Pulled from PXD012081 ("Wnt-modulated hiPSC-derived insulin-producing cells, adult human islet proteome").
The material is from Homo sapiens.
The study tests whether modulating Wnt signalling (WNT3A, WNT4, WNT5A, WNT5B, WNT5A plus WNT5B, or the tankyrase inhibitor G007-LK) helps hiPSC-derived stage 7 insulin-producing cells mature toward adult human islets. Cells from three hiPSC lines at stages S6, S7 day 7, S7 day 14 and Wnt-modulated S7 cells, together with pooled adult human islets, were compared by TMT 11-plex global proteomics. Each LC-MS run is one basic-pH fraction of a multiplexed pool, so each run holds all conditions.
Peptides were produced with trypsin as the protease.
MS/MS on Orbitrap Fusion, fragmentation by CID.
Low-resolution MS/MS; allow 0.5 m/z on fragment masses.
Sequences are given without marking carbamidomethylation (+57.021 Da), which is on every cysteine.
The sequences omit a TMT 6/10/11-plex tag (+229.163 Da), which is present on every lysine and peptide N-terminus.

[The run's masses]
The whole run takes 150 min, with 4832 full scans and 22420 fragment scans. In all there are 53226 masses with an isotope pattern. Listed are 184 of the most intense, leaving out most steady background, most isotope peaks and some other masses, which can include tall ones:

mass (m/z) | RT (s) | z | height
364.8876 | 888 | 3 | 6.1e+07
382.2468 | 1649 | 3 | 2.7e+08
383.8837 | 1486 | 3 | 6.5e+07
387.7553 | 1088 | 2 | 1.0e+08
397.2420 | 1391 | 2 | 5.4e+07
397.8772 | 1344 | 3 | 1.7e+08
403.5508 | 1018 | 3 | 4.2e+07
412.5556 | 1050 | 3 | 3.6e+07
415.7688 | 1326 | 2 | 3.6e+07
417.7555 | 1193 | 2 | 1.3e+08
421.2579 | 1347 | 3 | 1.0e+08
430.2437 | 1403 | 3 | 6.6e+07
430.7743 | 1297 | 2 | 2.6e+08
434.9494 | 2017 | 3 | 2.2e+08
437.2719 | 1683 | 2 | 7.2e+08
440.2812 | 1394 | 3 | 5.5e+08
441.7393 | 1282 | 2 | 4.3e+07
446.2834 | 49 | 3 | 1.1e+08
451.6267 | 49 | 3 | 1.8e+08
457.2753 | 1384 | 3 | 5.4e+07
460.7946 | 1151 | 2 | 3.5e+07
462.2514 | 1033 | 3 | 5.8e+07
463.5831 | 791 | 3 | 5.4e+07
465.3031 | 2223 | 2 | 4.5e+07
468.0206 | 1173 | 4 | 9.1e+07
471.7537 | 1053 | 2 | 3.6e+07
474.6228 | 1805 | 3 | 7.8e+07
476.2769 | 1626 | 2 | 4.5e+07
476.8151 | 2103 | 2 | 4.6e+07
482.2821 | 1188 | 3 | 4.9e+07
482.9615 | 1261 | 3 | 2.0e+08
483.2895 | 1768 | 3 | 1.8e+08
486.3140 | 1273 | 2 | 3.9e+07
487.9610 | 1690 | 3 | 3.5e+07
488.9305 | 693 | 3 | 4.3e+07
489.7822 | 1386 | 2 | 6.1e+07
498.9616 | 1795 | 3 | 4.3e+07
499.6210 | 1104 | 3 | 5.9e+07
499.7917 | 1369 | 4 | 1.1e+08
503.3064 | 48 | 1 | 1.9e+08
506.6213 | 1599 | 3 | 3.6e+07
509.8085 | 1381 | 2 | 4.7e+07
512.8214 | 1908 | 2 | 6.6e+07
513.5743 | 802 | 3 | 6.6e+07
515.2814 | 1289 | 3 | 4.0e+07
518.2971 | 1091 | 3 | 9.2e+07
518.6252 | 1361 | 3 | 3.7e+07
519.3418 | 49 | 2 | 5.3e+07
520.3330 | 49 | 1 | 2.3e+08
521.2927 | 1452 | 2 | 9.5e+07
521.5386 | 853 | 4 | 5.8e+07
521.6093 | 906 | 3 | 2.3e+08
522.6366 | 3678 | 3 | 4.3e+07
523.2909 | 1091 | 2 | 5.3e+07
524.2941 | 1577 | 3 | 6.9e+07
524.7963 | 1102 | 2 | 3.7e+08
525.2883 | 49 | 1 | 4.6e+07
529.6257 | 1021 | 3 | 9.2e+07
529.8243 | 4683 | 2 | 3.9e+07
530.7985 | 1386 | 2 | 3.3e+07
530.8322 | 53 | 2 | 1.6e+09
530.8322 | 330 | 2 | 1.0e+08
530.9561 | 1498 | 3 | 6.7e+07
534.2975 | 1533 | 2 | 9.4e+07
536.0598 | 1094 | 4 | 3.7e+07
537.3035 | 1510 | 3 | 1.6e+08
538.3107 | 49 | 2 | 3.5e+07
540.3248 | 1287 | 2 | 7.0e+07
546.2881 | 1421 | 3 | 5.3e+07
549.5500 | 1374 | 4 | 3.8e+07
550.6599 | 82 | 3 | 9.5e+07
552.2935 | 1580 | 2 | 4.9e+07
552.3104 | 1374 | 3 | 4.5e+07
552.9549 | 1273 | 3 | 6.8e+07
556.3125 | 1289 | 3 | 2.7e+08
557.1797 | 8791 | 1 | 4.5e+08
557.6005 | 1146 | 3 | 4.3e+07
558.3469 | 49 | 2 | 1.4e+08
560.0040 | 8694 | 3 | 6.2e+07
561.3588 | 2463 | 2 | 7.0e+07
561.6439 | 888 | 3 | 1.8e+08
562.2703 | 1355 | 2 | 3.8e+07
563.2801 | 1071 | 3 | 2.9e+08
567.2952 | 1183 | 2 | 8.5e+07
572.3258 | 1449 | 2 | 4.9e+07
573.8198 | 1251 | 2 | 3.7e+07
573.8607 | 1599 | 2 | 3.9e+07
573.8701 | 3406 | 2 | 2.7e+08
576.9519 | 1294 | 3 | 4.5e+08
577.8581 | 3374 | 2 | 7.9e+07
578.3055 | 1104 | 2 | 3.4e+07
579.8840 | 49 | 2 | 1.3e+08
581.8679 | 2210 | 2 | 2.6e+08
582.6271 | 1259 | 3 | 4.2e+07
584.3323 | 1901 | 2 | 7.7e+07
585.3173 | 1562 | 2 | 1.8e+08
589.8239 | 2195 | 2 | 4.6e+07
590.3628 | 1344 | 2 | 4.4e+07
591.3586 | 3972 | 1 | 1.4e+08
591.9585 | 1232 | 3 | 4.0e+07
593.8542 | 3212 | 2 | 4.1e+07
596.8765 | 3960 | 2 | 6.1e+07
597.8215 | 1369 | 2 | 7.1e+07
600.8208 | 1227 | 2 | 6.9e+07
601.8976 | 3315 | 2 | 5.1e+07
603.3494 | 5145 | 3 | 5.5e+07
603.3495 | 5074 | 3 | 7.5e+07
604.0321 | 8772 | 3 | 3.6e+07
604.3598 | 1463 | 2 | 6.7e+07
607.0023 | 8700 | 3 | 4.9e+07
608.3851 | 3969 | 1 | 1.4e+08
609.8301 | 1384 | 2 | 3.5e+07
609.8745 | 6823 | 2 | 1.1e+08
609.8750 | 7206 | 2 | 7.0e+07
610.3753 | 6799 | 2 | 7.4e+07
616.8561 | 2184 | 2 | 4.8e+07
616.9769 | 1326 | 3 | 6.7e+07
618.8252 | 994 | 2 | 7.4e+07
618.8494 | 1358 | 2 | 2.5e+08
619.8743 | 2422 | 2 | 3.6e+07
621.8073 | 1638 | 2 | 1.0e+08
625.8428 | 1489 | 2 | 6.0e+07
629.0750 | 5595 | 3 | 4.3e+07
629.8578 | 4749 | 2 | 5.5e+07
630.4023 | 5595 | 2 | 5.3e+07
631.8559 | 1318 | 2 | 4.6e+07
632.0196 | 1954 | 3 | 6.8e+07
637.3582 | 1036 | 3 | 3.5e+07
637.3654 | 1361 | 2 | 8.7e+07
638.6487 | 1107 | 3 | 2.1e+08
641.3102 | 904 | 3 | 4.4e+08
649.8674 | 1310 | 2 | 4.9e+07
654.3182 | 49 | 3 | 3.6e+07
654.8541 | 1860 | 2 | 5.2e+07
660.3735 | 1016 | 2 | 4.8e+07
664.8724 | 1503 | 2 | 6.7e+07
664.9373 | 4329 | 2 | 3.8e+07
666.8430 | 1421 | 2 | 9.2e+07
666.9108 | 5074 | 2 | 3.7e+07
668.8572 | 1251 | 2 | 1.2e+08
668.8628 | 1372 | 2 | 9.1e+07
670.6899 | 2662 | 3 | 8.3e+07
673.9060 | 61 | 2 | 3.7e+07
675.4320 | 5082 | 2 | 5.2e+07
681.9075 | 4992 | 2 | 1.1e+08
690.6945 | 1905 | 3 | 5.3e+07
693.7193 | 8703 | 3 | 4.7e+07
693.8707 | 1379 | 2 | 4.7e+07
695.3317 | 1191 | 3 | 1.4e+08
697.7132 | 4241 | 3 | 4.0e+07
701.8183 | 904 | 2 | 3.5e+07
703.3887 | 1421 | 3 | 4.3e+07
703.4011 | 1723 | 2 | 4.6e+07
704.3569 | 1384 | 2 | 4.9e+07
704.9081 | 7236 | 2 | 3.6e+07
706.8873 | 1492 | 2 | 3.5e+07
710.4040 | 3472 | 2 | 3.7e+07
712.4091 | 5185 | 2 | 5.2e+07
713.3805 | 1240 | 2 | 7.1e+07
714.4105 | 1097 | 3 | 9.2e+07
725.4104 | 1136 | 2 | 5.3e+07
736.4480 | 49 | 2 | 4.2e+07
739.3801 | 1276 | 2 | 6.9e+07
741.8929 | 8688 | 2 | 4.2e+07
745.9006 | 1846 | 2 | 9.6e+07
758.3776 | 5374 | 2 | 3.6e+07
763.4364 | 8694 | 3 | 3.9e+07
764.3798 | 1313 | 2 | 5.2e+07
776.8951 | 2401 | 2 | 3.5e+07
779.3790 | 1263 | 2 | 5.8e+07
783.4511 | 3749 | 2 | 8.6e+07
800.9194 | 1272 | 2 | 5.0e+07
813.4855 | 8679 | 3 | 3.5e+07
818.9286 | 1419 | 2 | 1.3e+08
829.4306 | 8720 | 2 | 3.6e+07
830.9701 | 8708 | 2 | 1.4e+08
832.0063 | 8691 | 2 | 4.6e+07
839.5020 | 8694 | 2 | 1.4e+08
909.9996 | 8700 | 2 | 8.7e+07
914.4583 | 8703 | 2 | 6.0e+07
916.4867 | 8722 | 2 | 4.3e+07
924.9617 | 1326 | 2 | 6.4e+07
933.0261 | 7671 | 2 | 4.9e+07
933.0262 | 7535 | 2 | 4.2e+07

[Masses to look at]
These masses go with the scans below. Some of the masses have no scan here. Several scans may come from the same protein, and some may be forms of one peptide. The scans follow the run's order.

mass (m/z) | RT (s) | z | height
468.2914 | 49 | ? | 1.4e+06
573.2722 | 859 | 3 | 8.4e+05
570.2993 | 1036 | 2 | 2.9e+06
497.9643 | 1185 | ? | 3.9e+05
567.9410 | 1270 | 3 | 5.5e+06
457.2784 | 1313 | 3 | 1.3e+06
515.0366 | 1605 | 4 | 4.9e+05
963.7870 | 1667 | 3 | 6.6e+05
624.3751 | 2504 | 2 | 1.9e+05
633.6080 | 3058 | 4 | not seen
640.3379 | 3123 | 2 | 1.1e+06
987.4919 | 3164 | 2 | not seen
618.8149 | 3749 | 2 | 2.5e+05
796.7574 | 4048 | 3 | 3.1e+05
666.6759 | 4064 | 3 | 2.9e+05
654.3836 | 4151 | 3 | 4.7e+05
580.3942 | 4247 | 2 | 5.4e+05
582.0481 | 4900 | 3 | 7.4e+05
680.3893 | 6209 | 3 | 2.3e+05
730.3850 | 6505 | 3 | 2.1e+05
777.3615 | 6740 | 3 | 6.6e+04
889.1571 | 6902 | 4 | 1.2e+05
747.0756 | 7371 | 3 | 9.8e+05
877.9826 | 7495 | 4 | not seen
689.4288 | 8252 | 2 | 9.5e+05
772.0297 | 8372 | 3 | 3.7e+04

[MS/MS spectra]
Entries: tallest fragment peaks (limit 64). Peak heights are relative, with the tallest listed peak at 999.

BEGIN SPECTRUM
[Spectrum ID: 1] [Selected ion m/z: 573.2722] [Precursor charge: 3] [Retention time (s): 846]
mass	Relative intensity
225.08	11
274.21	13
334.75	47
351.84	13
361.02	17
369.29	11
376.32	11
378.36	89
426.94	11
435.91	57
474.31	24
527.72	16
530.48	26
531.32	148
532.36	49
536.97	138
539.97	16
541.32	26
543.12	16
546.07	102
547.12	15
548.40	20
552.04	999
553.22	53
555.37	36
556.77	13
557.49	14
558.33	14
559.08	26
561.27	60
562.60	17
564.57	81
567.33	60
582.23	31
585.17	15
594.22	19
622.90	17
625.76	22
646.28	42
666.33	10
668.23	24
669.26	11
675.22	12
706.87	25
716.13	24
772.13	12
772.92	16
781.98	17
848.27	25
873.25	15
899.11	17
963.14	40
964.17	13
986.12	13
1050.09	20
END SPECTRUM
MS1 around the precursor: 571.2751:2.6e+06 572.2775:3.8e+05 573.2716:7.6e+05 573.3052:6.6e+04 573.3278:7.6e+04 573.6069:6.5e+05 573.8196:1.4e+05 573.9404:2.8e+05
Annotation: {"y(6)²⁺": 334.75, "y(7)²⁺": 378.36, "y(8)²⁺": 435.91, "y(4)": 474.31, "y(5) or b(3)": 531.32, "y(10)²⁺": 536.97, "parent-H2O³⁺": 567.33, "b(4)": 646.28, "b(12)-H2O²⁺": 706.87, "b(6)": 848.27}
Putative peptide: GPM(+15.99)DSDDSHGSVLR (0.99)
Source protein: ATP-dependent (S)-NAD(P)H-hydrate dehydratase (NAXD, Q8IW45)

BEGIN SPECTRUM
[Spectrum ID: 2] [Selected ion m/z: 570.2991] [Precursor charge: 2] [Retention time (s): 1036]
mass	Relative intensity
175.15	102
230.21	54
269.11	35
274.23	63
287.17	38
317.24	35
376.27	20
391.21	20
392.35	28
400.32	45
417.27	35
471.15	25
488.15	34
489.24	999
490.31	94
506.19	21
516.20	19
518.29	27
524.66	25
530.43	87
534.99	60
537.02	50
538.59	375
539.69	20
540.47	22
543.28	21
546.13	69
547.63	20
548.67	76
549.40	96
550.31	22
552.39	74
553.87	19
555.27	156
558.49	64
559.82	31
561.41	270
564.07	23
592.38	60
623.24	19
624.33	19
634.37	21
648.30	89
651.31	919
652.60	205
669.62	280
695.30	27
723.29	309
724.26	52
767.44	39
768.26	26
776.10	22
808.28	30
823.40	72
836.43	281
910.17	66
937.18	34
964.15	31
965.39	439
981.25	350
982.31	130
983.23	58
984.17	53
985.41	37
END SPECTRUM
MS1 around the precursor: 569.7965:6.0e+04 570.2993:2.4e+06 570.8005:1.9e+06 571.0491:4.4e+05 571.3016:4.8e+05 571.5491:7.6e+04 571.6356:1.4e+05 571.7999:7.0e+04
Annotation: {"y(1)": 175.15, "y(2)-NH3": 287.17, "b(1)": 317.24, "y(3)": 417.27, "b(3)": 489.24, "b(3)+i": 490.31, "parent-H2O²⁺": 561.41, "y(5)": 651.31, "b(5)": 723.29, "b(5)+i": 724.26, "y(7)": 823.40, "b(6)": 836.43, "b(7)": 965.39}
Putative peptide: SGDYALER (0.99)
Source protein: Sarcosine dehydrogenase, mitochondrial (SARDH, Q9UL12)

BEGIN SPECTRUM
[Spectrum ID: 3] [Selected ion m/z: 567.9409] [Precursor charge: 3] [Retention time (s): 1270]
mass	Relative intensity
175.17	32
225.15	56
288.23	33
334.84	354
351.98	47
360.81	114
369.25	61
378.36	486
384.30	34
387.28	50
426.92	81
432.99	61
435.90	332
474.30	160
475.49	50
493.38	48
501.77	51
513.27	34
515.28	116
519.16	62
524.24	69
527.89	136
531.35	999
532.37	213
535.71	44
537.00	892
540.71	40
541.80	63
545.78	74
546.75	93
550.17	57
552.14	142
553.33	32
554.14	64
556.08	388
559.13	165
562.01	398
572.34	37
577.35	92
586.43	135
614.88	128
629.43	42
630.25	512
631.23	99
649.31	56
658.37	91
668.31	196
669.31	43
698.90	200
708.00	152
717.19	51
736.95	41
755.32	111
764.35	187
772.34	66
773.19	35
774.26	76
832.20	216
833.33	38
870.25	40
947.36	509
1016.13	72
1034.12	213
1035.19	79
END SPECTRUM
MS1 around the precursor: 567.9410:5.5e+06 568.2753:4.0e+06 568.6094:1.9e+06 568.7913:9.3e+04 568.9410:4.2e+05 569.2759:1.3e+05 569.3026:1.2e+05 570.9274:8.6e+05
Relative to scan 1, the neutral mass is about 15.99 Da lighter. The peaks in common include that scan's y(6)²⁺, y(7)²⁺, y(8)²⁺ and y(10)²⁺. Moved by the same mass: that scan's b(4) to 630.25, b(6) to 832.20.
Annotation: {"y(1)": 175.17, "y(2)": 288.23, "y(6)²⁺": 334.84, "y(7)²⁺": 378.36, "b(2)": 384.30, "y(3)": 387.28, "y(8)-H2O²⁺": 426.92, "y(8)²⁺": 435.90, "y(4) or b(7)²⁺": 474.30, "y(9)²⁺": 493.38, "y(5)-H2O": 513.27, "b(3)": 515.28, "y(10)-H2O²⁺": 527.89, "y(5)": 531.35, "y(5)+i": 532.37, "y(10)²⁺": 537.00, "parent-H2O³⁺": 562.01, "b(9)-H2O²⁺": 577.35, "b(9)²⁺": 586.43, "b(10)²⁺": 614.88, "b(4)": 630.25, "b(4)+i": 631.23, "b(11)²⁺": 658.37, "y(6)": 668.31, "y(6)+i": 669.31, "b(12)-H2O²⁺": 698.90, "b(12)²⁺": 708.00, "b(5)": 717.19, "y(7)": 755.32, "b(13)²⁺": 764.35, "b(6)": 832.20, "b(6)+i": 833.33, "b(7)": 947.36}
Putative peptide: GPMDSDDSHGSVLR (0.99)
Source protein: ATP-dependent (S)-NAD(P)H-hydrate dehydratase (NAXD, Q8IW45)

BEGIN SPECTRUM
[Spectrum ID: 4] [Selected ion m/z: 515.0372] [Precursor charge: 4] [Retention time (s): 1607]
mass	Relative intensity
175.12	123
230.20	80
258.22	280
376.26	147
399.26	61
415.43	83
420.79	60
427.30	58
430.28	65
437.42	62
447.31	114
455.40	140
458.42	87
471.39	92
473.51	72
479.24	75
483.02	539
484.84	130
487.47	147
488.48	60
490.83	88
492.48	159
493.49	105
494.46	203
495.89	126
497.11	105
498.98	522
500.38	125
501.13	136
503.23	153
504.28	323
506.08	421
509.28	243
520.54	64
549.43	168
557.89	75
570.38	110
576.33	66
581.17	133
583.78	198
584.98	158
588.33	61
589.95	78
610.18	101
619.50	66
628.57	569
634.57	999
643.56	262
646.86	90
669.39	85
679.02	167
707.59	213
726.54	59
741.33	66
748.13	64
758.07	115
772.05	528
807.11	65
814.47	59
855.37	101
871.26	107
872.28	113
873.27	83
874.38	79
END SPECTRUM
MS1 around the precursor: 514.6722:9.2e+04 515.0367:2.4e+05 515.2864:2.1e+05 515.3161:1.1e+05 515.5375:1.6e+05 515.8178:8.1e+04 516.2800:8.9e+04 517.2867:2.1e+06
Annotation: {"y(1)": 175.12, "y(4)²⁺": 258.22, "y(8)²⁺": 415.43, "y(3)-NH3": 427.30, "b(2)": 430.28, "y(12)³⁺": 437.42, "b(3)": 487.47, "b(3)+i": 488.48, "y(13)³⁺": 490.83, "y(10)²⁺": 520.54, "b(8)-H2O²⁺": 549.43, "b(4)-H2O": 570.38, "y(16)³⁺": 581.17, "b(4)": 588.33, "b(16)³⁺": 628.57, "b(10)-H2O²⁺": 634.57, "b(10)²⁺": 643.56, "b(11)²⁺": 679.02, "b(12)²⁺": 707.59, "y(13)-H2O²⁺": 726.54, "b(13)²⁺": 772.05, "y(15)²⁺": 814.47, "y(16)²⁺": 871.26}
Putative peptide: SIGTCNRPLGAGEALRR (0.98)
Source protein: Spermatid perinuclear RNA-binding protein (STRBP, Q96SI9)

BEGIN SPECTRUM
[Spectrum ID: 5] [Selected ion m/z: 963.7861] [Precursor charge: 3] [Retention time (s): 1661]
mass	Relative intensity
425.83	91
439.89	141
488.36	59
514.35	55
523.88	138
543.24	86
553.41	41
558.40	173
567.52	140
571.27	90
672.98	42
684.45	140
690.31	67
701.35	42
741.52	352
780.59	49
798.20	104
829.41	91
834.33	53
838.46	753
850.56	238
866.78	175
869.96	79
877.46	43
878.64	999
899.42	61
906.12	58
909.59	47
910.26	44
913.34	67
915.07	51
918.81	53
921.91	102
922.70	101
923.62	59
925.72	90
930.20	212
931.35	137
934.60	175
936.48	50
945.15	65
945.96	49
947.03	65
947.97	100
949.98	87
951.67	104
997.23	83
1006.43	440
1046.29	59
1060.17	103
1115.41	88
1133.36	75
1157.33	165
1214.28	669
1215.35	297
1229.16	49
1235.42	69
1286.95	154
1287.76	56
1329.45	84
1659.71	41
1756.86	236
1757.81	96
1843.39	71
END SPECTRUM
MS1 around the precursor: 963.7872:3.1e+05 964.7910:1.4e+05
Annotation: {"b(8)²⁺": 439.89, "b(9)²⁺": 488.36, "b(4)": 514.35, "b(10)²⁺": 523.88, "y(5)-H2O or a(5)": 543.24, "b(5)-H2O": 553.41, "b(11)²⁺": 567.52, "b(5)": 571.27, "b(14)²⁺": 672.98, "b(6)": 684.45, "y(6)": 690.31, "b(7)": 741.52, "b(17)-H2O²⁺": 829.41, "b(17)²⁺": 838.46, "a(8)": 850.56, "b(18)²⁺": 866.78, "y(18)-H2O²⁺": 869.96, "b(8) or y(18)²⁺": 878.64, "y(19)-H2O²⁺": 913.34, "y(21)²⁺": 1006.43, "y(11)": 1157.33, "y(12)": 1214.28, "y(12)+i": 1215.35, "b(26)²⁺ or y(28)-NH3²⁺": 1286.95, "y(13)": 1329.45, "y(17)": 1659.71, "y(18)": 1756.86, "y(18)+i": 1757.81}
Putative peptide: AAAAGLGHPASPGGSEDGPPGSEEEDAAR (0.99)
Source protein: AT-rich interactive domain-containing protein 3A (ARID3A, Q99856)

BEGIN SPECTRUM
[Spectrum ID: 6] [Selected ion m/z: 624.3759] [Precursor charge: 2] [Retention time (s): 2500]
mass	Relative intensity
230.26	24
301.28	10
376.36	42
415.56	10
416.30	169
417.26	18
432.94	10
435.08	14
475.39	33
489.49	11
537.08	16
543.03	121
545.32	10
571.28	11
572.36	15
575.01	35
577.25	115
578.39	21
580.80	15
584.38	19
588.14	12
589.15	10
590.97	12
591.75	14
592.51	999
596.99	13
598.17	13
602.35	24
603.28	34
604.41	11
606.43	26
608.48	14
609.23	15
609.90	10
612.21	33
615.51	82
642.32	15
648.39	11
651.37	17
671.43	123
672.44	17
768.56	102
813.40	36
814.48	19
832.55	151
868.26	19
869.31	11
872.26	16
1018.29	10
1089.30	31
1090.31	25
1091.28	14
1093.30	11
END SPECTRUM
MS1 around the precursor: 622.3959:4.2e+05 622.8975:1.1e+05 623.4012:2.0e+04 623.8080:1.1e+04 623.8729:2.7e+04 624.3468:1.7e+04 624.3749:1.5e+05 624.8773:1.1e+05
Annotation: {"y(1)": 376.36, "b(2)": 416.30, "b(2)+i": 417.26, "b(4)": 612.21, "parent-H2O²⁺": 615.51, "y(5)": 832.55}
Putative peptide: ADPVM(+15.99)IK (0.90)
Source protein: Glutamyl-tRNA(Gln) amidotransferase subunit B, mitochondrial (GATB, O75879)

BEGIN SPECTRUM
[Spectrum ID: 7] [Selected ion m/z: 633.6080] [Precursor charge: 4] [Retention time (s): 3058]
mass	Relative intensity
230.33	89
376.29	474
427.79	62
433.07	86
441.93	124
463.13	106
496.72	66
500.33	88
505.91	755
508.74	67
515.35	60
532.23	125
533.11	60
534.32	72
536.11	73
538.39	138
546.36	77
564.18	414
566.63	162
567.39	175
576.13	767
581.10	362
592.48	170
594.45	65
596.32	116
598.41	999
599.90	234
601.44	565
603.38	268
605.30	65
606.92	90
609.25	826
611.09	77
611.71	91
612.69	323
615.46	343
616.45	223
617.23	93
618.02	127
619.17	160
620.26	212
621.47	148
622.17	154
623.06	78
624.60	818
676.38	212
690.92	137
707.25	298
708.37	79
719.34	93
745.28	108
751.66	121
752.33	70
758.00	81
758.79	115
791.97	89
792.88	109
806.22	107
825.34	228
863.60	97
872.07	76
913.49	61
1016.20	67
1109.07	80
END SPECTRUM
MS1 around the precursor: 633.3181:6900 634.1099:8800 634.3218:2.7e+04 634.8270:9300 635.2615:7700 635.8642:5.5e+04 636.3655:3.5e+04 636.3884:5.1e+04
Annotation: {"y(1)": 376.29, "b(6)²⁺": 441.93, "b(8)³⁺": 463.13, "b(9)³⁺": 505.91, "y(7)²⁺": 508.74, "b(7)²⁺": 515.35, "b(10)³⁺": 538.39, "b(11)³⁺": 576.13, "b(12)³⁺": 609.25, "y(3)": 620.26, "y(4)": 707.25, "y(4)+i": 708.37, "b(5)": 745.28, "y(9)²⁺": 752.33, "b(9)²⁺": 758.79, "y(5)": 806.22, "y(10)²⁺": 825.34, "b(11)²⁺": 863.60, "b(12)²⁺": 913.49}
Putative peptide: SVQNSHFKEPLVSDEK (0.99)
Source protein: Dual specificity protein kinase TTK (TTK, P33981)

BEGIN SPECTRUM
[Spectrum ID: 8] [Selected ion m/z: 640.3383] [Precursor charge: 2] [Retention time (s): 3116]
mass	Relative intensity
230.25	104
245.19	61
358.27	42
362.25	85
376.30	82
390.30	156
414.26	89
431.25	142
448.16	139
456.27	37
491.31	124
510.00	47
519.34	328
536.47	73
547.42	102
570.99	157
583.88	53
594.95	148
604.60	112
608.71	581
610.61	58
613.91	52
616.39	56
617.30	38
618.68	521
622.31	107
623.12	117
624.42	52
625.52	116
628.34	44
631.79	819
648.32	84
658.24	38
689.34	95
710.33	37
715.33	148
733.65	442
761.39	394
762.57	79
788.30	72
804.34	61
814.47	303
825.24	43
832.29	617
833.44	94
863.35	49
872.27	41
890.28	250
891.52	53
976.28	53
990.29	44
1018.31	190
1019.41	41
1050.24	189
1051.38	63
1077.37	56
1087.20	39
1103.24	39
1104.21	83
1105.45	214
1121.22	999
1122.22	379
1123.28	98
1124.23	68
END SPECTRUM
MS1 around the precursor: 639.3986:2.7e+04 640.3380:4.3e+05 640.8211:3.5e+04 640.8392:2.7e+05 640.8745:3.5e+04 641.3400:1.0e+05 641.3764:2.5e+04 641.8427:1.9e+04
Annotation: {"y(2)-NH3": 245.19, "a(1)": 362.25, "b(1)": 390.30, "y(3)-NH3": 431.25, "y(3)": 448.16, "a(2)": 491.31, "b(2)": 519.34, "y(4)": 547.42, "y(5)": 648.32, "b(4)-H2O": 715.33, "y(6)": 761.39, "y(6)+i": 762.57, "a(5)": 804.34, "b(5)-H2O": 814.47, "b(5)": 832.29, "b(5)+i": 833.44, "y(7)-H2O": 872.27, "y(7)": 890.28, "b(6)": 1018.31, "b(6)+i": 1019.41, "b(7)": 1105.45}
Putative peptide: CELTVWSR (0.99)
Source protein: Syncollin (SYCN, Q0VAF6)

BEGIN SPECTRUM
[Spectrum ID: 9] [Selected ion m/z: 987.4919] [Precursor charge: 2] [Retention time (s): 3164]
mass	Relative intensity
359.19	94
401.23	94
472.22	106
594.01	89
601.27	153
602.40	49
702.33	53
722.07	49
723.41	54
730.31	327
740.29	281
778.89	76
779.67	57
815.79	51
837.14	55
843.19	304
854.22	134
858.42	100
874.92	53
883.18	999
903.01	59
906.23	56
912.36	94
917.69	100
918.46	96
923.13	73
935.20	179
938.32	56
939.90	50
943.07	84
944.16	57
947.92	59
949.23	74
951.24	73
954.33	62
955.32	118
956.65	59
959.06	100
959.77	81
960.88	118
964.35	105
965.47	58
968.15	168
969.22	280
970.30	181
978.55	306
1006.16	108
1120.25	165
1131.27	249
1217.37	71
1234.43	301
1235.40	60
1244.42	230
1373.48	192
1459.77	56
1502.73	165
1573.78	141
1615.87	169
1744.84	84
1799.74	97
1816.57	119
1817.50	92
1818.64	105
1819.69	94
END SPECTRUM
Annotation: {"b(1)": 359.19, "y(3)": 401.23, "b(2)": 472.22, "b(3)": 601.27, "b(3)+i": 602.40, "a(4)": 702.33, "y(6)-H2O": 722.07, "b(4)": 730.31, "y(6)": 740.29, "y(7)-NH3": 837.14, "b(5)": 843.19, "y(7)": 854.22, "y(8)-NH3": 951.24, "y(8)": 968.15, "parent-H2O²⁺": 978.55, "b(6)": 1006.16, "b(7)": 1120.25, "y(9)": 1131.27, "b(8)-NH3": 1217.37, "b(8)": 1234.43, "b(8)+i": 1235.40, "y(10)": 1244.42, "y(11)": 1373.48, "b(10)": 1459.77, "y(12)": 1502.73, "b(11)": 1573.78, "b(13)": 1799.74}
Putative peptide: EIEELYNNPQNPER (0.99)
Source protein: Maltase-glucoamylase (MGAM, O43451)

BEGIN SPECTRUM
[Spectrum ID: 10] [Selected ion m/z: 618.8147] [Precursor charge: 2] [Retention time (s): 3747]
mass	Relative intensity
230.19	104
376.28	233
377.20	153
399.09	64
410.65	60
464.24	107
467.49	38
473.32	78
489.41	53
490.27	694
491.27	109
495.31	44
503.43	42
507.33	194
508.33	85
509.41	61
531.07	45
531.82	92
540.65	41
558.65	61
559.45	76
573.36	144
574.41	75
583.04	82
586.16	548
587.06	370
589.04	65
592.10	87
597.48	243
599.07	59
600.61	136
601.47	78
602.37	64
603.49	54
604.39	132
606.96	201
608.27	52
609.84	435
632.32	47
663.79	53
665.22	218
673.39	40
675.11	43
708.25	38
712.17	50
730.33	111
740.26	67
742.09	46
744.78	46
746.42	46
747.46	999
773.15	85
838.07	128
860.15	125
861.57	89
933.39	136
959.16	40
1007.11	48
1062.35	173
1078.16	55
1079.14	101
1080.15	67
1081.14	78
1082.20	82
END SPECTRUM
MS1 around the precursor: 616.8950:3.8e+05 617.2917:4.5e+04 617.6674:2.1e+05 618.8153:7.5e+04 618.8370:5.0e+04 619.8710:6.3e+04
Annotation: {"b(2)": 464.24, "y(3)-NH3": 473.32, "y(3)": 490.27, "y(3)+i": 491.27, "parent-H2O²⁺": 609.84, "b(4)": 632.32, "b(5)": 747.46, "y(6)": 773.15, "y(7)": 860.15, "b(6)": 933.39, "b(7)": 1062.35}
Putative peptide: FSPADWER (0.85)
Source protein: BCL-6 corepressor (BCOR, Q6W2J9)

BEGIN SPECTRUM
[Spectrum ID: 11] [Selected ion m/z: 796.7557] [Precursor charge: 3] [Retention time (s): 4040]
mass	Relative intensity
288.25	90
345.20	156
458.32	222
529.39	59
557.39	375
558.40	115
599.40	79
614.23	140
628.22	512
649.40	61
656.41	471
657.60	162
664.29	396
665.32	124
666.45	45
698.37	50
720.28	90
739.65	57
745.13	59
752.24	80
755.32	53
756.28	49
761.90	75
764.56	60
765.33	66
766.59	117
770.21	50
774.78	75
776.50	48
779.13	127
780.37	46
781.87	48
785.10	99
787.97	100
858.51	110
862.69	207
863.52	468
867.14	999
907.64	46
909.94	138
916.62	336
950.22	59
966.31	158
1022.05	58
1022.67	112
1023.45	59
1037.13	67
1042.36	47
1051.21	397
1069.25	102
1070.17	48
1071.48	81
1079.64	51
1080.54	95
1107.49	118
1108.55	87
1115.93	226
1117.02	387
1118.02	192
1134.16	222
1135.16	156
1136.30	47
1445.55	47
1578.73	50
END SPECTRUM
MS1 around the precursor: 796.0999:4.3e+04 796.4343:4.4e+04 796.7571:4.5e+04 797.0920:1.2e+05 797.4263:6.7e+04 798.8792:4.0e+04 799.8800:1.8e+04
Annotation: {"y(2)": 288.25, "b(1)": 345.20, "b(2)": 458.32, "a(3)": 529.39, "b(3)": 557.39, "b(3)+i": 558.40, "b(8)²⁺": 628.22, "b(4)": 656.41, "b(4)+i": 657.60, "y(5)": 664.29, "y(5)+i": 665.32, "b(10)²⁺": 720.28, "b(11)-H2O²⁺": 739.65, "y(14)²⁺": 867.14, "y(15)-H2O²⁺": 907.64, "y(15)²⁺": 916.62, "y(16)²⁺": 966.31, "y(17)²⁺": 1022.67, "b(16)²⁺": 1051.21, "b(17)²⁺": 1107.49, "y(12)": 1578.73}
Putative peptide: DLVVPGSKPSGNDSCELR (0.99)
Source protein: Dual specificity protein kinase TTK (TTK, P33981)

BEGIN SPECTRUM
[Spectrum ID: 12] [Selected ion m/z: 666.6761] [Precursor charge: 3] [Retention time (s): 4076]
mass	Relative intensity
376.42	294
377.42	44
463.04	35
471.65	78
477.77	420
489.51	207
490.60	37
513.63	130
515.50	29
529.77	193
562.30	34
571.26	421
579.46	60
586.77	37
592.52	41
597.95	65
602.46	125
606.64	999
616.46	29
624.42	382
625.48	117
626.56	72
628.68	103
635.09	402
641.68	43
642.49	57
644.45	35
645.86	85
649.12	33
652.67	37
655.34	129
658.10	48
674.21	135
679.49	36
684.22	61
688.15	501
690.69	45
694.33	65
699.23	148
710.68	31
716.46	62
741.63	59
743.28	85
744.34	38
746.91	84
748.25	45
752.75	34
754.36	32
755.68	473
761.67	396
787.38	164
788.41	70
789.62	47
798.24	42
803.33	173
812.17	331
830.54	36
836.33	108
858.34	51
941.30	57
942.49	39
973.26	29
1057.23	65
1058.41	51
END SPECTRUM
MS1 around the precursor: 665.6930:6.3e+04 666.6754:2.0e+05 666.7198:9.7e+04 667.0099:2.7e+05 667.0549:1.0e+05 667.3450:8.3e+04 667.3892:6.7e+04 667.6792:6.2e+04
Annotation: {"y(1)": 376.42, "y(1)+i": 377.42, "b(6)²⁺": 477.77, "b(7)²⁺": 513.63, "b(8)²⁺": 571.26, "b(9)²⁺": 606.64, "y(3)": 624.42, "y(3)+i": 625.48, "y(9)²⁺": 628.68, "b(10)²⁺": 688.15, "y(11)²⁺ or b(4)": 743.28, "b(11)²⁺": 761.67, "y(4)": 787.38, "y(4)+i": 788.41, "b(12)-H2O²⁺ or b(12)-NH3²⁺": 803.33, "b(12)²⁺": 812.17}
Putative peptide: HFNDPNADAYFTK (0.99)
Source protein: PAN2-PAN3 deadenylation complex subunit PAN3 (PAN3, Q58A45)

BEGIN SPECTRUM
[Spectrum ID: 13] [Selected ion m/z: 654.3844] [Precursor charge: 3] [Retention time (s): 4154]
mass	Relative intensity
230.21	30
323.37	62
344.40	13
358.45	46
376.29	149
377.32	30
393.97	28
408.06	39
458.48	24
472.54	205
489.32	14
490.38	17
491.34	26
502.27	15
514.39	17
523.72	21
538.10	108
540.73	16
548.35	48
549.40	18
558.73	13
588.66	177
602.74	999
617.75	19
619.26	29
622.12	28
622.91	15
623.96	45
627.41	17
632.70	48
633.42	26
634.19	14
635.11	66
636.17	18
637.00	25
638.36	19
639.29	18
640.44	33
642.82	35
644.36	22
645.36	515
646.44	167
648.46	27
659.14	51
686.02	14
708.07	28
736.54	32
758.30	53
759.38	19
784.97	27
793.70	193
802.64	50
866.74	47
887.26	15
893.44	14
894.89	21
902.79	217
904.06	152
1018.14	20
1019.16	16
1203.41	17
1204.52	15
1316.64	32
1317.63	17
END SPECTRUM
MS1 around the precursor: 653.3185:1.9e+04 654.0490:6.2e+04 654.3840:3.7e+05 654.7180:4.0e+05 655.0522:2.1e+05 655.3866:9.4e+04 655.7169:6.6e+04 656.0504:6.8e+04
Annotation: {"y(4)²⁺": 323.37, "y(1)": 376.29, "y(1)+i": 377.32, "b(3)²⁺": 408.06, "b(4)²⁺": 472.54, "y(2)": 491.34, "b(5)²⁺": 538.10, "y(3)": 548.35, "y(3)+i": 549.40, "b(6)²⁺": 602.74, "y(9)²⁺": 623.96, "y(4)": 645.36, "y(4)+i": 646.44, "parent-H2O³⁺": 648.46, "b(7)²⁺": 659.14, "y(5)": 758.30, "y(5)+i": 759.38, "b(10)²⁺ or y(10)-H2O²⁺": 793.70, "y(10)²⁺": 802.64, "b(7)": 1316.64, "b(7)+i": 1317.63}
Putative peptide: QKVEMELPGDK (0.99)
Source protein: Maltase-glucoamylase (MGAM, O43451)

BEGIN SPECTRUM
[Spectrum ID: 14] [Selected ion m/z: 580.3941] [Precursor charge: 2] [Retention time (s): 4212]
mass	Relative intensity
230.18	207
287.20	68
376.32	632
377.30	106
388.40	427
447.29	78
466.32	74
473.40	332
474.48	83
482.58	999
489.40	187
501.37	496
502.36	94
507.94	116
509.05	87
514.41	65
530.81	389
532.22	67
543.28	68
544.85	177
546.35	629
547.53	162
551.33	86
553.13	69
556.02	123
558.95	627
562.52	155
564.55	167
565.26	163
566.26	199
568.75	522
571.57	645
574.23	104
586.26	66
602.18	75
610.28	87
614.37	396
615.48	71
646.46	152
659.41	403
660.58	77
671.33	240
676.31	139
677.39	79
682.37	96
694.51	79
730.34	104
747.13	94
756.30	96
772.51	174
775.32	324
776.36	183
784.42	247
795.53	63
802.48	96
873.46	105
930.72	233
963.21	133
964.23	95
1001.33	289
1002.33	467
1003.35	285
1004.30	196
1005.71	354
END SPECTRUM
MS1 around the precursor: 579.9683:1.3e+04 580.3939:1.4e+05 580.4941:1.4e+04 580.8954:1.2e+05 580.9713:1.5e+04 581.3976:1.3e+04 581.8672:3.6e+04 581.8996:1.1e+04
Annotation: {"b(1)": 287.20, "y(1)": 376.32, "y(1)+i": 377.30, "b(2)": 388.40, "a(3)": 473.40, "y(2)": 489.40, "b(3)": 501.37, "b(3)+i": 502.36, "y(3)": 546.35, "y(3)+i": 547.53, "parent-H2O²⁺": 571.57, "a(4)": 586.26, "b(4)": 614.37, "b(4)+i": 615.48, "y(4)": 659.41, "y(4)+i": 660.58, "b(5)": 671.33, "y(5)": 772.51, "b(6)": 784.42, "y(6)": 873.46}
Putative peptide: GTLLGLK (0.70); alternatively GTIIGIK (0.25)
The sequence fits with Ile and with Leu.
Source protein: Alpha-2-macroglobulin (A2M, P01023) (or a close relative)

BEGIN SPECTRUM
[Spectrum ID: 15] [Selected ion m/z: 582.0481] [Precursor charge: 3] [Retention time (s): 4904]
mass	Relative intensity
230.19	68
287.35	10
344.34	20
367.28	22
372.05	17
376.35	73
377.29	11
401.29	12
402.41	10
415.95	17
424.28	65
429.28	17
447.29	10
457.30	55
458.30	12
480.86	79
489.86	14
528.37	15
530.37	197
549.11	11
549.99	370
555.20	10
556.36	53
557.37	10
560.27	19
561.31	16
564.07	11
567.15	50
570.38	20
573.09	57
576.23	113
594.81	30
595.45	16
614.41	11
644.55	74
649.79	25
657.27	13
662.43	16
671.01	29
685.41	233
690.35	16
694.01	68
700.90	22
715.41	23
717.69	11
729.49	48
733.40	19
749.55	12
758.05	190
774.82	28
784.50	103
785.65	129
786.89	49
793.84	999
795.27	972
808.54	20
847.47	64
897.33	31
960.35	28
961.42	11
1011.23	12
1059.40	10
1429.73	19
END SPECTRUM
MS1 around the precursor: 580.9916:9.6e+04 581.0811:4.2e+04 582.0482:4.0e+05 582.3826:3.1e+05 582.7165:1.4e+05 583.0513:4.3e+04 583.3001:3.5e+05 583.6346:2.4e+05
Annotation: {"y(2)²⁺": 367.28, "y(1)": 376.35, "y(1)+i": 377.29, "b(3)": 457.30, "b(3)+i": 458.30, "y(5)²⁺": 530.37, "b(4)": 556.36, "b(4)+i": 557.37, "parent-H2O³⁺": 576.23, "y(6)²⁺": 594.81, "y(7)²⁺": 644.55, "b(5)": 685.41, "y(8)²⁺": 700.90, "y(9)²⁺": 729.49, "b(6)": 784.50, "y(3)": 847.47}
Putative peptide: GGLVEVINKK (0.99)
Source protein: AT-rich interactive domain-containing protein 3A (ARID3A, Q99856)

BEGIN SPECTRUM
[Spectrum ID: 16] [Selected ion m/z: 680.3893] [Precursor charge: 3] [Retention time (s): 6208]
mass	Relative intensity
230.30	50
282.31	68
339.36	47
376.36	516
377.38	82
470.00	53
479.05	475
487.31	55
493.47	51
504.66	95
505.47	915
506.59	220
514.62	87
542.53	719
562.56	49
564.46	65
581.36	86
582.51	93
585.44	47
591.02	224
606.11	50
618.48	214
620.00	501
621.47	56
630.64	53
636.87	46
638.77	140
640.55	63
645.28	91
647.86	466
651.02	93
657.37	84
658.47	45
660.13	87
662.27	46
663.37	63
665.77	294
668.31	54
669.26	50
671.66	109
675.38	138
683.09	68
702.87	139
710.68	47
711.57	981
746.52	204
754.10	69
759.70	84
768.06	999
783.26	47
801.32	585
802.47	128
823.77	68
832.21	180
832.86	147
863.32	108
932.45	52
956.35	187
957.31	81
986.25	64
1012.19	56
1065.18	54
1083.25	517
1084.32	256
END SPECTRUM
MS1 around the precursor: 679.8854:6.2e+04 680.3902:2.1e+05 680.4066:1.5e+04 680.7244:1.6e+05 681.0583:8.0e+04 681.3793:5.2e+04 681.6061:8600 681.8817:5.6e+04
Annotation: {"y(1)": 376.36, "y(1)+i": 377.38, "y(7)²⁺": 479.05, "y(2)-H2O": 487.31, "y(2)": 505.47, "y(2)+i": 506.59, "y(8)²⁺": 514.62, "b(8)²⁺": 542.53, "b(3)": 585.44, "b(9)²⁺": 591.02, "y(3)": 618.48, "y(10)²⁺": 620.00, "y(4)-H2O": 657.37, "y(4)": 675.38, "b(11)²⁺": 683.09, "b(12)²⁺": 711.57, "y(5)": 746.52, "b(13)²⁺": 768.06, "b(5)": 801.32, "b(5)+i": 802.47, "b(14)²⁺": 832.86}
Putative peptide: LQNSEPNAPLAGLEK (0.99)
Source protein: Sal-like protein 1 (SALL1, Q9NSC2)

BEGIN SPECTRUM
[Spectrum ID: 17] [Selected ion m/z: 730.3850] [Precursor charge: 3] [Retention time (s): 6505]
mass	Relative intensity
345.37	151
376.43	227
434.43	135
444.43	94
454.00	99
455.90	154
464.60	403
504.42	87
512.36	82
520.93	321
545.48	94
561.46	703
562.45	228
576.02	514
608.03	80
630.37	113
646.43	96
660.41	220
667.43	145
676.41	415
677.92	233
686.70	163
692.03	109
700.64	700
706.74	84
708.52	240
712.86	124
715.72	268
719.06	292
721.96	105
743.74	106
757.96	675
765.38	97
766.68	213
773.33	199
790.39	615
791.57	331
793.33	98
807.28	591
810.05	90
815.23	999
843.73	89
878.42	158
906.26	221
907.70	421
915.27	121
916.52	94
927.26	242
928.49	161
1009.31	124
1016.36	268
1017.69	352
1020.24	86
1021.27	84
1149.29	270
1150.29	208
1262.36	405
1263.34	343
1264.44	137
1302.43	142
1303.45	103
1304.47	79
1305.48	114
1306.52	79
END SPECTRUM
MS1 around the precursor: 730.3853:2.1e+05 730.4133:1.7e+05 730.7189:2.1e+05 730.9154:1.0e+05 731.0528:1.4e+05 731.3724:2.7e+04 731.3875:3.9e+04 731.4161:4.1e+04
Annotation: {"y(7)²⁺": 520.93, "y(3)": 561.46, "y(3)+i": 562.45, "b(4)": 660.41, "y(4)": 676.41, "b(10)²⁺": 700.64, "y(11)²⁺": 765.38, "y(5)-NH3": 773.33, "y(5)": 790.39, "y(5)+i": 791.57, "b(5)": 807.28, "b(12)²⁺": 815.23, "b(13)²⁺": 843.73, "y(13)²⁺ or a(6)": 878.42, "b(6)": 906.26, "b(14)²⁺": 907.70, "y(6)": 927.26, "b(7)": 1020.24, "b(8)": 1149.29, "b(8)+i": 1150.29, "b(9)": 1262.36, "b(9)+i": 1263.34}
Putative peptide: GFPEFVNELHNN(+0.98)GQK (0.98)
Source protein: Maltase-glucoamylase (MGAM, O43451)

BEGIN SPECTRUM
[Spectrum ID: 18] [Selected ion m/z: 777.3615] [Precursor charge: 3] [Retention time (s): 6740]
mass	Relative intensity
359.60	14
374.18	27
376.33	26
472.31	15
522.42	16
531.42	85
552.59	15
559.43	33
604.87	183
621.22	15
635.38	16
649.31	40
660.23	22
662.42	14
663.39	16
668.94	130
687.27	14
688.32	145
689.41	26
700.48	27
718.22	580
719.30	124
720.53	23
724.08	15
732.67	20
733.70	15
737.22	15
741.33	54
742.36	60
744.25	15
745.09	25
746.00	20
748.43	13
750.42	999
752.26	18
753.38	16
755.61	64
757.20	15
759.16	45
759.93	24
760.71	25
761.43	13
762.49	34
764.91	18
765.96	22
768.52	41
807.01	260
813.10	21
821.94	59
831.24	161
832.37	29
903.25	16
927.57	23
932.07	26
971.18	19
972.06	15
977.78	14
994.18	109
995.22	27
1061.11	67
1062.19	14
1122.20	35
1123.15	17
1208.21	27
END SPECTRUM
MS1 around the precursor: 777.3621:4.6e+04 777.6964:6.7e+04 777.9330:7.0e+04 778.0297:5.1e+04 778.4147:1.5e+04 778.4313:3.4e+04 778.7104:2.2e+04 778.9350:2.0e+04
Annotation: {"b(7)²⁺ or a(3)": 531.42, "b(8)²⁺": 604.87, "b(9)²⁺": 668.94, "b(4)": 688.32, "b(4)+i": 689.41, "y(6)": 718.22, "y(6)+i": 719.30, "b(10)-H2O²⁺": 741.33, "b(10)²⁺": 750.42, "b(11)²⁺": 807.01, "y(13)²⁺": 821.94, "y(7)": 831.24, "y(7)+i": 832.37, "y(8)": 994.18, "y(8)+i": 995.22, "y(9)": 1122.20, "y(9)+i": 1123.15, "b(8)": 1208.21}
Putative peptide: ELSEPM(+15.99)EFQYLPDTDDR (0.99)
Source protein: Transcription factor p65 (RELA, Q04206)

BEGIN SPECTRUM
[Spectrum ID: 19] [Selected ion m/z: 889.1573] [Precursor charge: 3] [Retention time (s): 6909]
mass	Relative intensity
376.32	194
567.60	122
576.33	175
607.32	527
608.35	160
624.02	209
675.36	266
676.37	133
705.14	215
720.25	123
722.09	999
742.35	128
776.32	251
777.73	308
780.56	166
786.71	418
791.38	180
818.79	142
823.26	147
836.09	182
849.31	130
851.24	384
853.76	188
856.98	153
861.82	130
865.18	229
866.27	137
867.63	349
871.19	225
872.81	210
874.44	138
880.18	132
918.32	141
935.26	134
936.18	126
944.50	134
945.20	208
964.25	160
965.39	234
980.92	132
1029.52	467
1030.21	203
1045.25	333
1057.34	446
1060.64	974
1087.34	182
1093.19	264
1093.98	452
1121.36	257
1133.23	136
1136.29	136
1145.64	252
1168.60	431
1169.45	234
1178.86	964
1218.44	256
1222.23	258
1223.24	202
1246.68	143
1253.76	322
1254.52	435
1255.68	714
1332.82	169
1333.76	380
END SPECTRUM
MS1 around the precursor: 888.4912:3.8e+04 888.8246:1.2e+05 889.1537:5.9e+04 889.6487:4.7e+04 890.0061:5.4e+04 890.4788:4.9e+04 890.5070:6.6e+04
Annotation: {"y(1)": 376.32, "y(6)²⁺ or y(11)³⁺": 567.60, "y(3)": 576.33, "b(3)": 607.32, "b(3)+i": 608.35, "y(7)²⁺": 624.02, "y(4)": 705.14, "y(9)²⁺": 722.09, "y(5)": 776.32, "y(10)²⁺": 786.71, "y(11)²⁺": 851.24, "b(5)": 865.18, "b(5)+i": 866.27, "b(12)²⁺": 945.20, "b(6)": 964.25, "y(13)²⁺": 965.39, "b(13)²⁺": 980.92, "y(14)²⁺": 1029.52, "b(14)²⁺": 1045.25, "y(15)²⁺": 1087.34, "y(16)²⁺": 1168.60, "y(7)": 1246.68}
Putative peptide: VYDEEVEEPVLKAEAEK selected as M+1 (0.99)
Source protein: Isoform 6 of WASH complex subunit 2C (WASHC2C, Q9Y4E1-5) (or a close relative)

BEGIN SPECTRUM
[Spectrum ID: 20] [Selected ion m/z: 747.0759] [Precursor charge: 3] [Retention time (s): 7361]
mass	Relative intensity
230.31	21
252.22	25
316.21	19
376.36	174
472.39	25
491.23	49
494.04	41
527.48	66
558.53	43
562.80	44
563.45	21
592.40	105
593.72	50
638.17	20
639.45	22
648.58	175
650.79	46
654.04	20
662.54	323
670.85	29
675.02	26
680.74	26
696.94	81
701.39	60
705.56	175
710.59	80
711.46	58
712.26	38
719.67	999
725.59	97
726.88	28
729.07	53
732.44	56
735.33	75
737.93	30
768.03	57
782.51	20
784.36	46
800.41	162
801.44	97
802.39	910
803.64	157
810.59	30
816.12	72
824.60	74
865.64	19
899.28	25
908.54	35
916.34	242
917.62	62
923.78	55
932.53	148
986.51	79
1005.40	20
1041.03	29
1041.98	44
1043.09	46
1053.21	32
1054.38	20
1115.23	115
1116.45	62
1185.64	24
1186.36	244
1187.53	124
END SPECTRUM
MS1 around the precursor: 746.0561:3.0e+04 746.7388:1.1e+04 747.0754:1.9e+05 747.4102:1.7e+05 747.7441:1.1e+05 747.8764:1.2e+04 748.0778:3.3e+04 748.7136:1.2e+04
Annotation: {"y(1)": 376.36, "b(2)": 472.39, "y(2)": 491.23, "y(7)²⁺": 527.48, "y(8)²⁺": 562.80, "y(3)": 592.40, "b(8)²⁺": 593.72, "b(9)²⁺": 662.54, "b(4)": 701.39, "y(4)": 705.56, "b(10)²⁺": 719.67, "b(11)²⁺": 768.03, "y(5)-H2O": 784.36, "b(5)": 800.41, "b(5)+i": 801.44, "y(5)": 802.39, "b(12)²⁺": 824.60, "y(6)": 916.34, "b(14)²⁺": 932.53, "b(6)": 986.51, "b(8)": 1186.36, "b(8)+i": 1187.53}
Putative peptide: LETQVWEAHNPLTDK (0.99)
Source protein: Metastasis-associated protein MTA1 (MTA1, Q13330)

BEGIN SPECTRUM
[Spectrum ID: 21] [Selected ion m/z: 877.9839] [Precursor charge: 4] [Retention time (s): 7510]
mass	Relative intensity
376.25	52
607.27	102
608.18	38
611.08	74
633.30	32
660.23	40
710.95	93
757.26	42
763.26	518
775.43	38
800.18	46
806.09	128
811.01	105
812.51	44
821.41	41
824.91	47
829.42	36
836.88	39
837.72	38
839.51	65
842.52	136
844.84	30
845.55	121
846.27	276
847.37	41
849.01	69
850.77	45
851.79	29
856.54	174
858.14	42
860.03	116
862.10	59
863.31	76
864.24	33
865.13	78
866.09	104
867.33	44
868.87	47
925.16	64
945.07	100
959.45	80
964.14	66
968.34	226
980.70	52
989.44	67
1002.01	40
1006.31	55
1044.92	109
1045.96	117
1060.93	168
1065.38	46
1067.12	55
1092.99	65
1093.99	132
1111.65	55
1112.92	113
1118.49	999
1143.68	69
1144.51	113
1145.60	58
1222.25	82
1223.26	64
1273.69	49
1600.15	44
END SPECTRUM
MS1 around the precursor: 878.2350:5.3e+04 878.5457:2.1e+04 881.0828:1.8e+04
Annotation: {"y(1)": 376.25, "b(3)": 607.27, "b(3)+i": 608.18, "y(3)": 633.30, "y(8)²⁺": 710.95, "y(14)³⁺": 763.26, "y(9)²⁺": 775.43, "y(15)³⁺": 806.09, "y(10)²⁺": 811.01, "y(5)-NH3": 846.27, "y(5)": 863.31, "y(5)+i": 864.24, "b(5)": 865.13, "b(12)²⁺": 945.07, "y(19)³⁺": 968.34, "y(11)²⁺": 989.44, "b(14)²⁺": 1044.92, "y(12)²⁺": 1045.96, "y(21)³⁺": 1060.93, "y(14)²⁺": 1144.51, "b(8)": 1222.25, "b(8)+i": 1223.26}
Putative peptide: VYDEEVEEPVLKAEAEKTEQEK (0.99)
Source protein: Isoform 6 of WASH complex subunit 2C (WASHC2C, Q9Y4E1-5) (or a close relative)

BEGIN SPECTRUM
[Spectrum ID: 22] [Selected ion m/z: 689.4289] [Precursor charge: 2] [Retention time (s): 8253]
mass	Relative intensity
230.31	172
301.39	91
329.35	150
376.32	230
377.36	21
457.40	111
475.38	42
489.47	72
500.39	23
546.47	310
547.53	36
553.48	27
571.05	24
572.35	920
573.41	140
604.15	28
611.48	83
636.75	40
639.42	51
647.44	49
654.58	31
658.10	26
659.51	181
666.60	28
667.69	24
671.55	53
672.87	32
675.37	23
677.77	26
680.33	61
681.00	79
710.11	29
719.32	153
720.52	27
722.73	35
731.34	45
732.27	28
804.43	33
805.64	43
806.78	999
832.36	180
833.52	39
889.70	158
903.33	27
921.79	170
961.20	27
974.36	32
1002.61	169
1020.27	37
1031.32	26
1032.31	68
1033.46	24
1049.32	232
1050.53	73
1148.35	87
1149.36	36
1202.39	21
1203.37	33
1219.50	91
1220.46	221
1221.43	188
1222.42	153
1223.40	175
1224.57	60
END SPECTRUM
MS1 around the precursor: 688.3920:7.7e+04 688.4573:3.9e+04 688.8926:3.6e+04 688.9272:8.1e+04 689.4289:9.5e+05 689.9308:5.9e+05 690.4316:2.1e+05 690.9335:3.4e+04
Annotation: {"a(1)": 301.39, "b(1)": 329.35, "y(1)": 376.32, "y(1)+i": 377.36, "b(2)": 457.40, "y(2)": 489.47, "y(3)": 546.47, "y(3)+i": 547.53, "b(3)": 572.35, "b(3)+i": 573.41, "y(4)": 659.51, "b(4)": 719.32, "b(4)+i": 720.52, "y(5)": 806.78, "b(5)": 832.36, "b(5)+i": 833.52, "b(6)": 889.70, "y(6)": 921.79, "b(7)": 1002.61}
Putative peptide: VQDFLGLK (0.50); alternatively VQDFLGIK (0.50)
The sequence fits with Ile and with Leu.
Source protein: Heparan sulfate glucosamine 3-O-sulfotransferase 6 (HS3ST6, Q96QI5) (or a close relative)

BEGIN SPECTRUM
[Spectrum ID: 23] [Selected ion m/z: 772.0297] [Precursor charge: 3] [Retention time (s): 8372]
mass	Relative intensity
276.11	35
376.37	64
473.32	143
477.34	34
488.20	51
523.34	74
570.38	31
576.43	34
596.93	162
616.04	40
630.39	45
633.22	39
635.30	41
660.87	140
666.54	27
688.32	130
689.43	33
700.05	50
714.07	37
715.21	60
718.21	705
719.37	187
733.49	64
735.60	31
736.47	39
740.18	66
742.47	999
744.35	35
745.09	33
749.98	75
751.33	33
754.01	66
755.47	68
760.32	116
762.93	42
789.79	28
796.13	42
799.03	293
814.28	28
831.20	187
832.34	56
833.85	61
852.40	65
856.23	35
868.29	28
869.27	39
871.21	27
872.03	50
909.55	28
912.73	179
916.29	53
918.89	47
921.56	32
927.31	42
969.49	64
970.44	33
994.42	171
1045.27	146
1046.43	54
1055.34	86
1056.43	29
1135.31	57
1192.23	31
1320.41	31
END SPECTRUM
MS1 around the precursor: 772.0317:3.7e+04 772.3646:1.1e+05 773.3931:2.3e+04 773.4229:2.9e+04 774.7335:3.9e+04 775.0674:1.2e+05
Relative to scan 18, the neutral mass is about 16.00 Da lighter. Shared peaks include that scan's b(4), y(6), y(7) and y(8). Moved by the same mass, divided by the ion's charge: that scan's b(8)²⁺ to 596.93, b(9)²⁺ to 660.87, b(10)²⁺ to 742.47, b(11)²⁺ to 799.03.
Annotation: {"y(4)-H2O": 488.20, "b(8)²⁺": 596.93, "y(10)²⁺": 635.30, "b(9)²⁺": 660.87, "b(4)": 688.32, "b(4)+i": 689.43, "y(6)": 718.21, "y(6)+i": 719.37, "b(10)²⁺": 742.47, "b(11)²⁺": 799.03, "y(7)": 831.20, "y(7)+i": 832.34, "y(15)-H2O²⁺": 912.73, "b(6)": 916.29, "y(8)": 994.42, "b(7)": 1045.27, "b(7)+i": 1046.43}
Putative peptide: ELSEPMEFQYLPDTDDR (0.99)
Source protein: Transcription factor p65 (RELA, Q04206)

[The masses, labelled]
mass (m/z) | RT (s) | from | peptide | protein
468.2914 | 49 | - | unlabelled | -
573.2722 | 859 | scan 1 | GPM(+15.99)DSDDSHGSVLR | NAXD
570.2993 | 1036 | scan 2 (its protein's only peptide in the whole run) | SGDYALER | SARDH (rests on one peptide)
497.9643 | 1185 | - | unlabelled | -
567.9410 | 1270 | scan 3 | GPMDSDDSHGSVLR | NAXD
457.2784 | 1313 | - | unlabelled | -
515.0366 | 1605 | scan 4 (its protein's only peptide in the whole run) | SIGTCNRPLGAGEALRR | STRBP (rests on one peptide)
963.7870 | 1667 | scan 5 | AAAAGLGHPASPGGSEDGPPGSEEEDAAR | ARID3A
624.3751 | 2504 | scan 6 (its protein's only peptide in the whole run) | ADPVM(+15.99)IK | GATB (rests on one peptide)
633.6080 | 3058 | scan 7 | SVQNSHFKEPLVSDEK | TTK
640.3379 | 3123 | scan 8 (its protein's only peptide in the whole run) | CELTVWSR | SYCN (rests on one peptide)
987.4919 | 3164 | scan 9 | EIEELYNNPQNPER | MGAM
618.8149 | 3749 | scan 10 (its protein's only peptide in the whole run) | FSPADWER | BCOR (rests on one peptide)
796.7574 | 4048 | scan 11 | DLVVPGSKPSGNDSCELR | TTK
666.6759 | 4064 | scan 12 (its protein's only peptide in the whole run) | HFNDPNADAYFTK | PAN3 (rests on one peptide)
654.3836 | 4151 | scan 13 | QKVEMELPGDK | MGAM
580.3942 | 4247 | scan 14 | GTLLGLK (I or L uncertain) | A2M (or a close relative)
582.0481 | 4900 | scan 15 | GGLVEVINKK | ARID3A
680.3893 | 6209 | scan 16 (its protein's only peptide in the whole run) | LQNSEPNAPLAGLEK | SALL1 (rests on one peptide)
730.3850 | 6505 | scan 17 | GFPEFVNELHNN(+0.98)GQK | MGAM
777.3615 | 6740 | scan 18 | ELSEPM(+15.99)EFQYLPDTDDR | RELA
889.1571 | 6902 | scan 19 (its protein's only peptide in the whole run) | VYDEEVEEPVLKAEAEK selected as M+1 | WASHC2C (or a close relative) (rests on one peptide)
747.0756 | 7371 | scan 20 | LETQVWEAHNPLTDK | MTA1
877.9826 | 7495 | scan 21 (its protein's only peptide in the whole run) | VYDEEVEEPVLKAEAEKTEQEK | WASHC2C (or a close relative) (rests on one peptide)
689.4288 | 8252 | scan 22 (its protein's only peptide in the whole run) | VQDFLGLK (I or L uncertain) | HS3ST6 (or a close relative) (rests on one peptide)
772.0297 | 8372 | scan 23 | ELSEPMEFQYLPDTDDR | RELA

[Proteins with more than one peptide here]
- Scans 5 and 15: 2 peptides of AT-rich interactive domain-containing protein 3A (ARID3A, Q99856). These scans cover residues 67-95 and 283-292 of its 593 residues.
- Scans 7 and 11: 2 peptides of Dual specificity protein kinase TTK (TTK, P33981). These scans cover residues 308-325 and 329-344 of its 857 residues.
- Scans 9, 13 and 17: 3 peptides of Maltase-glucoamylase (MGAM, O43451). These scans cover residues 432-446, 800-810 and 1397-1410 of its 2753 residues.
- Scans 19 and 21: 2 peptides of Isoform 6 of WASH complex subunit 2C (WASHC2C, Q9Y4E1-5). These scans cover residues 99-120 of its 1245 residues. Each could also come from a close relative.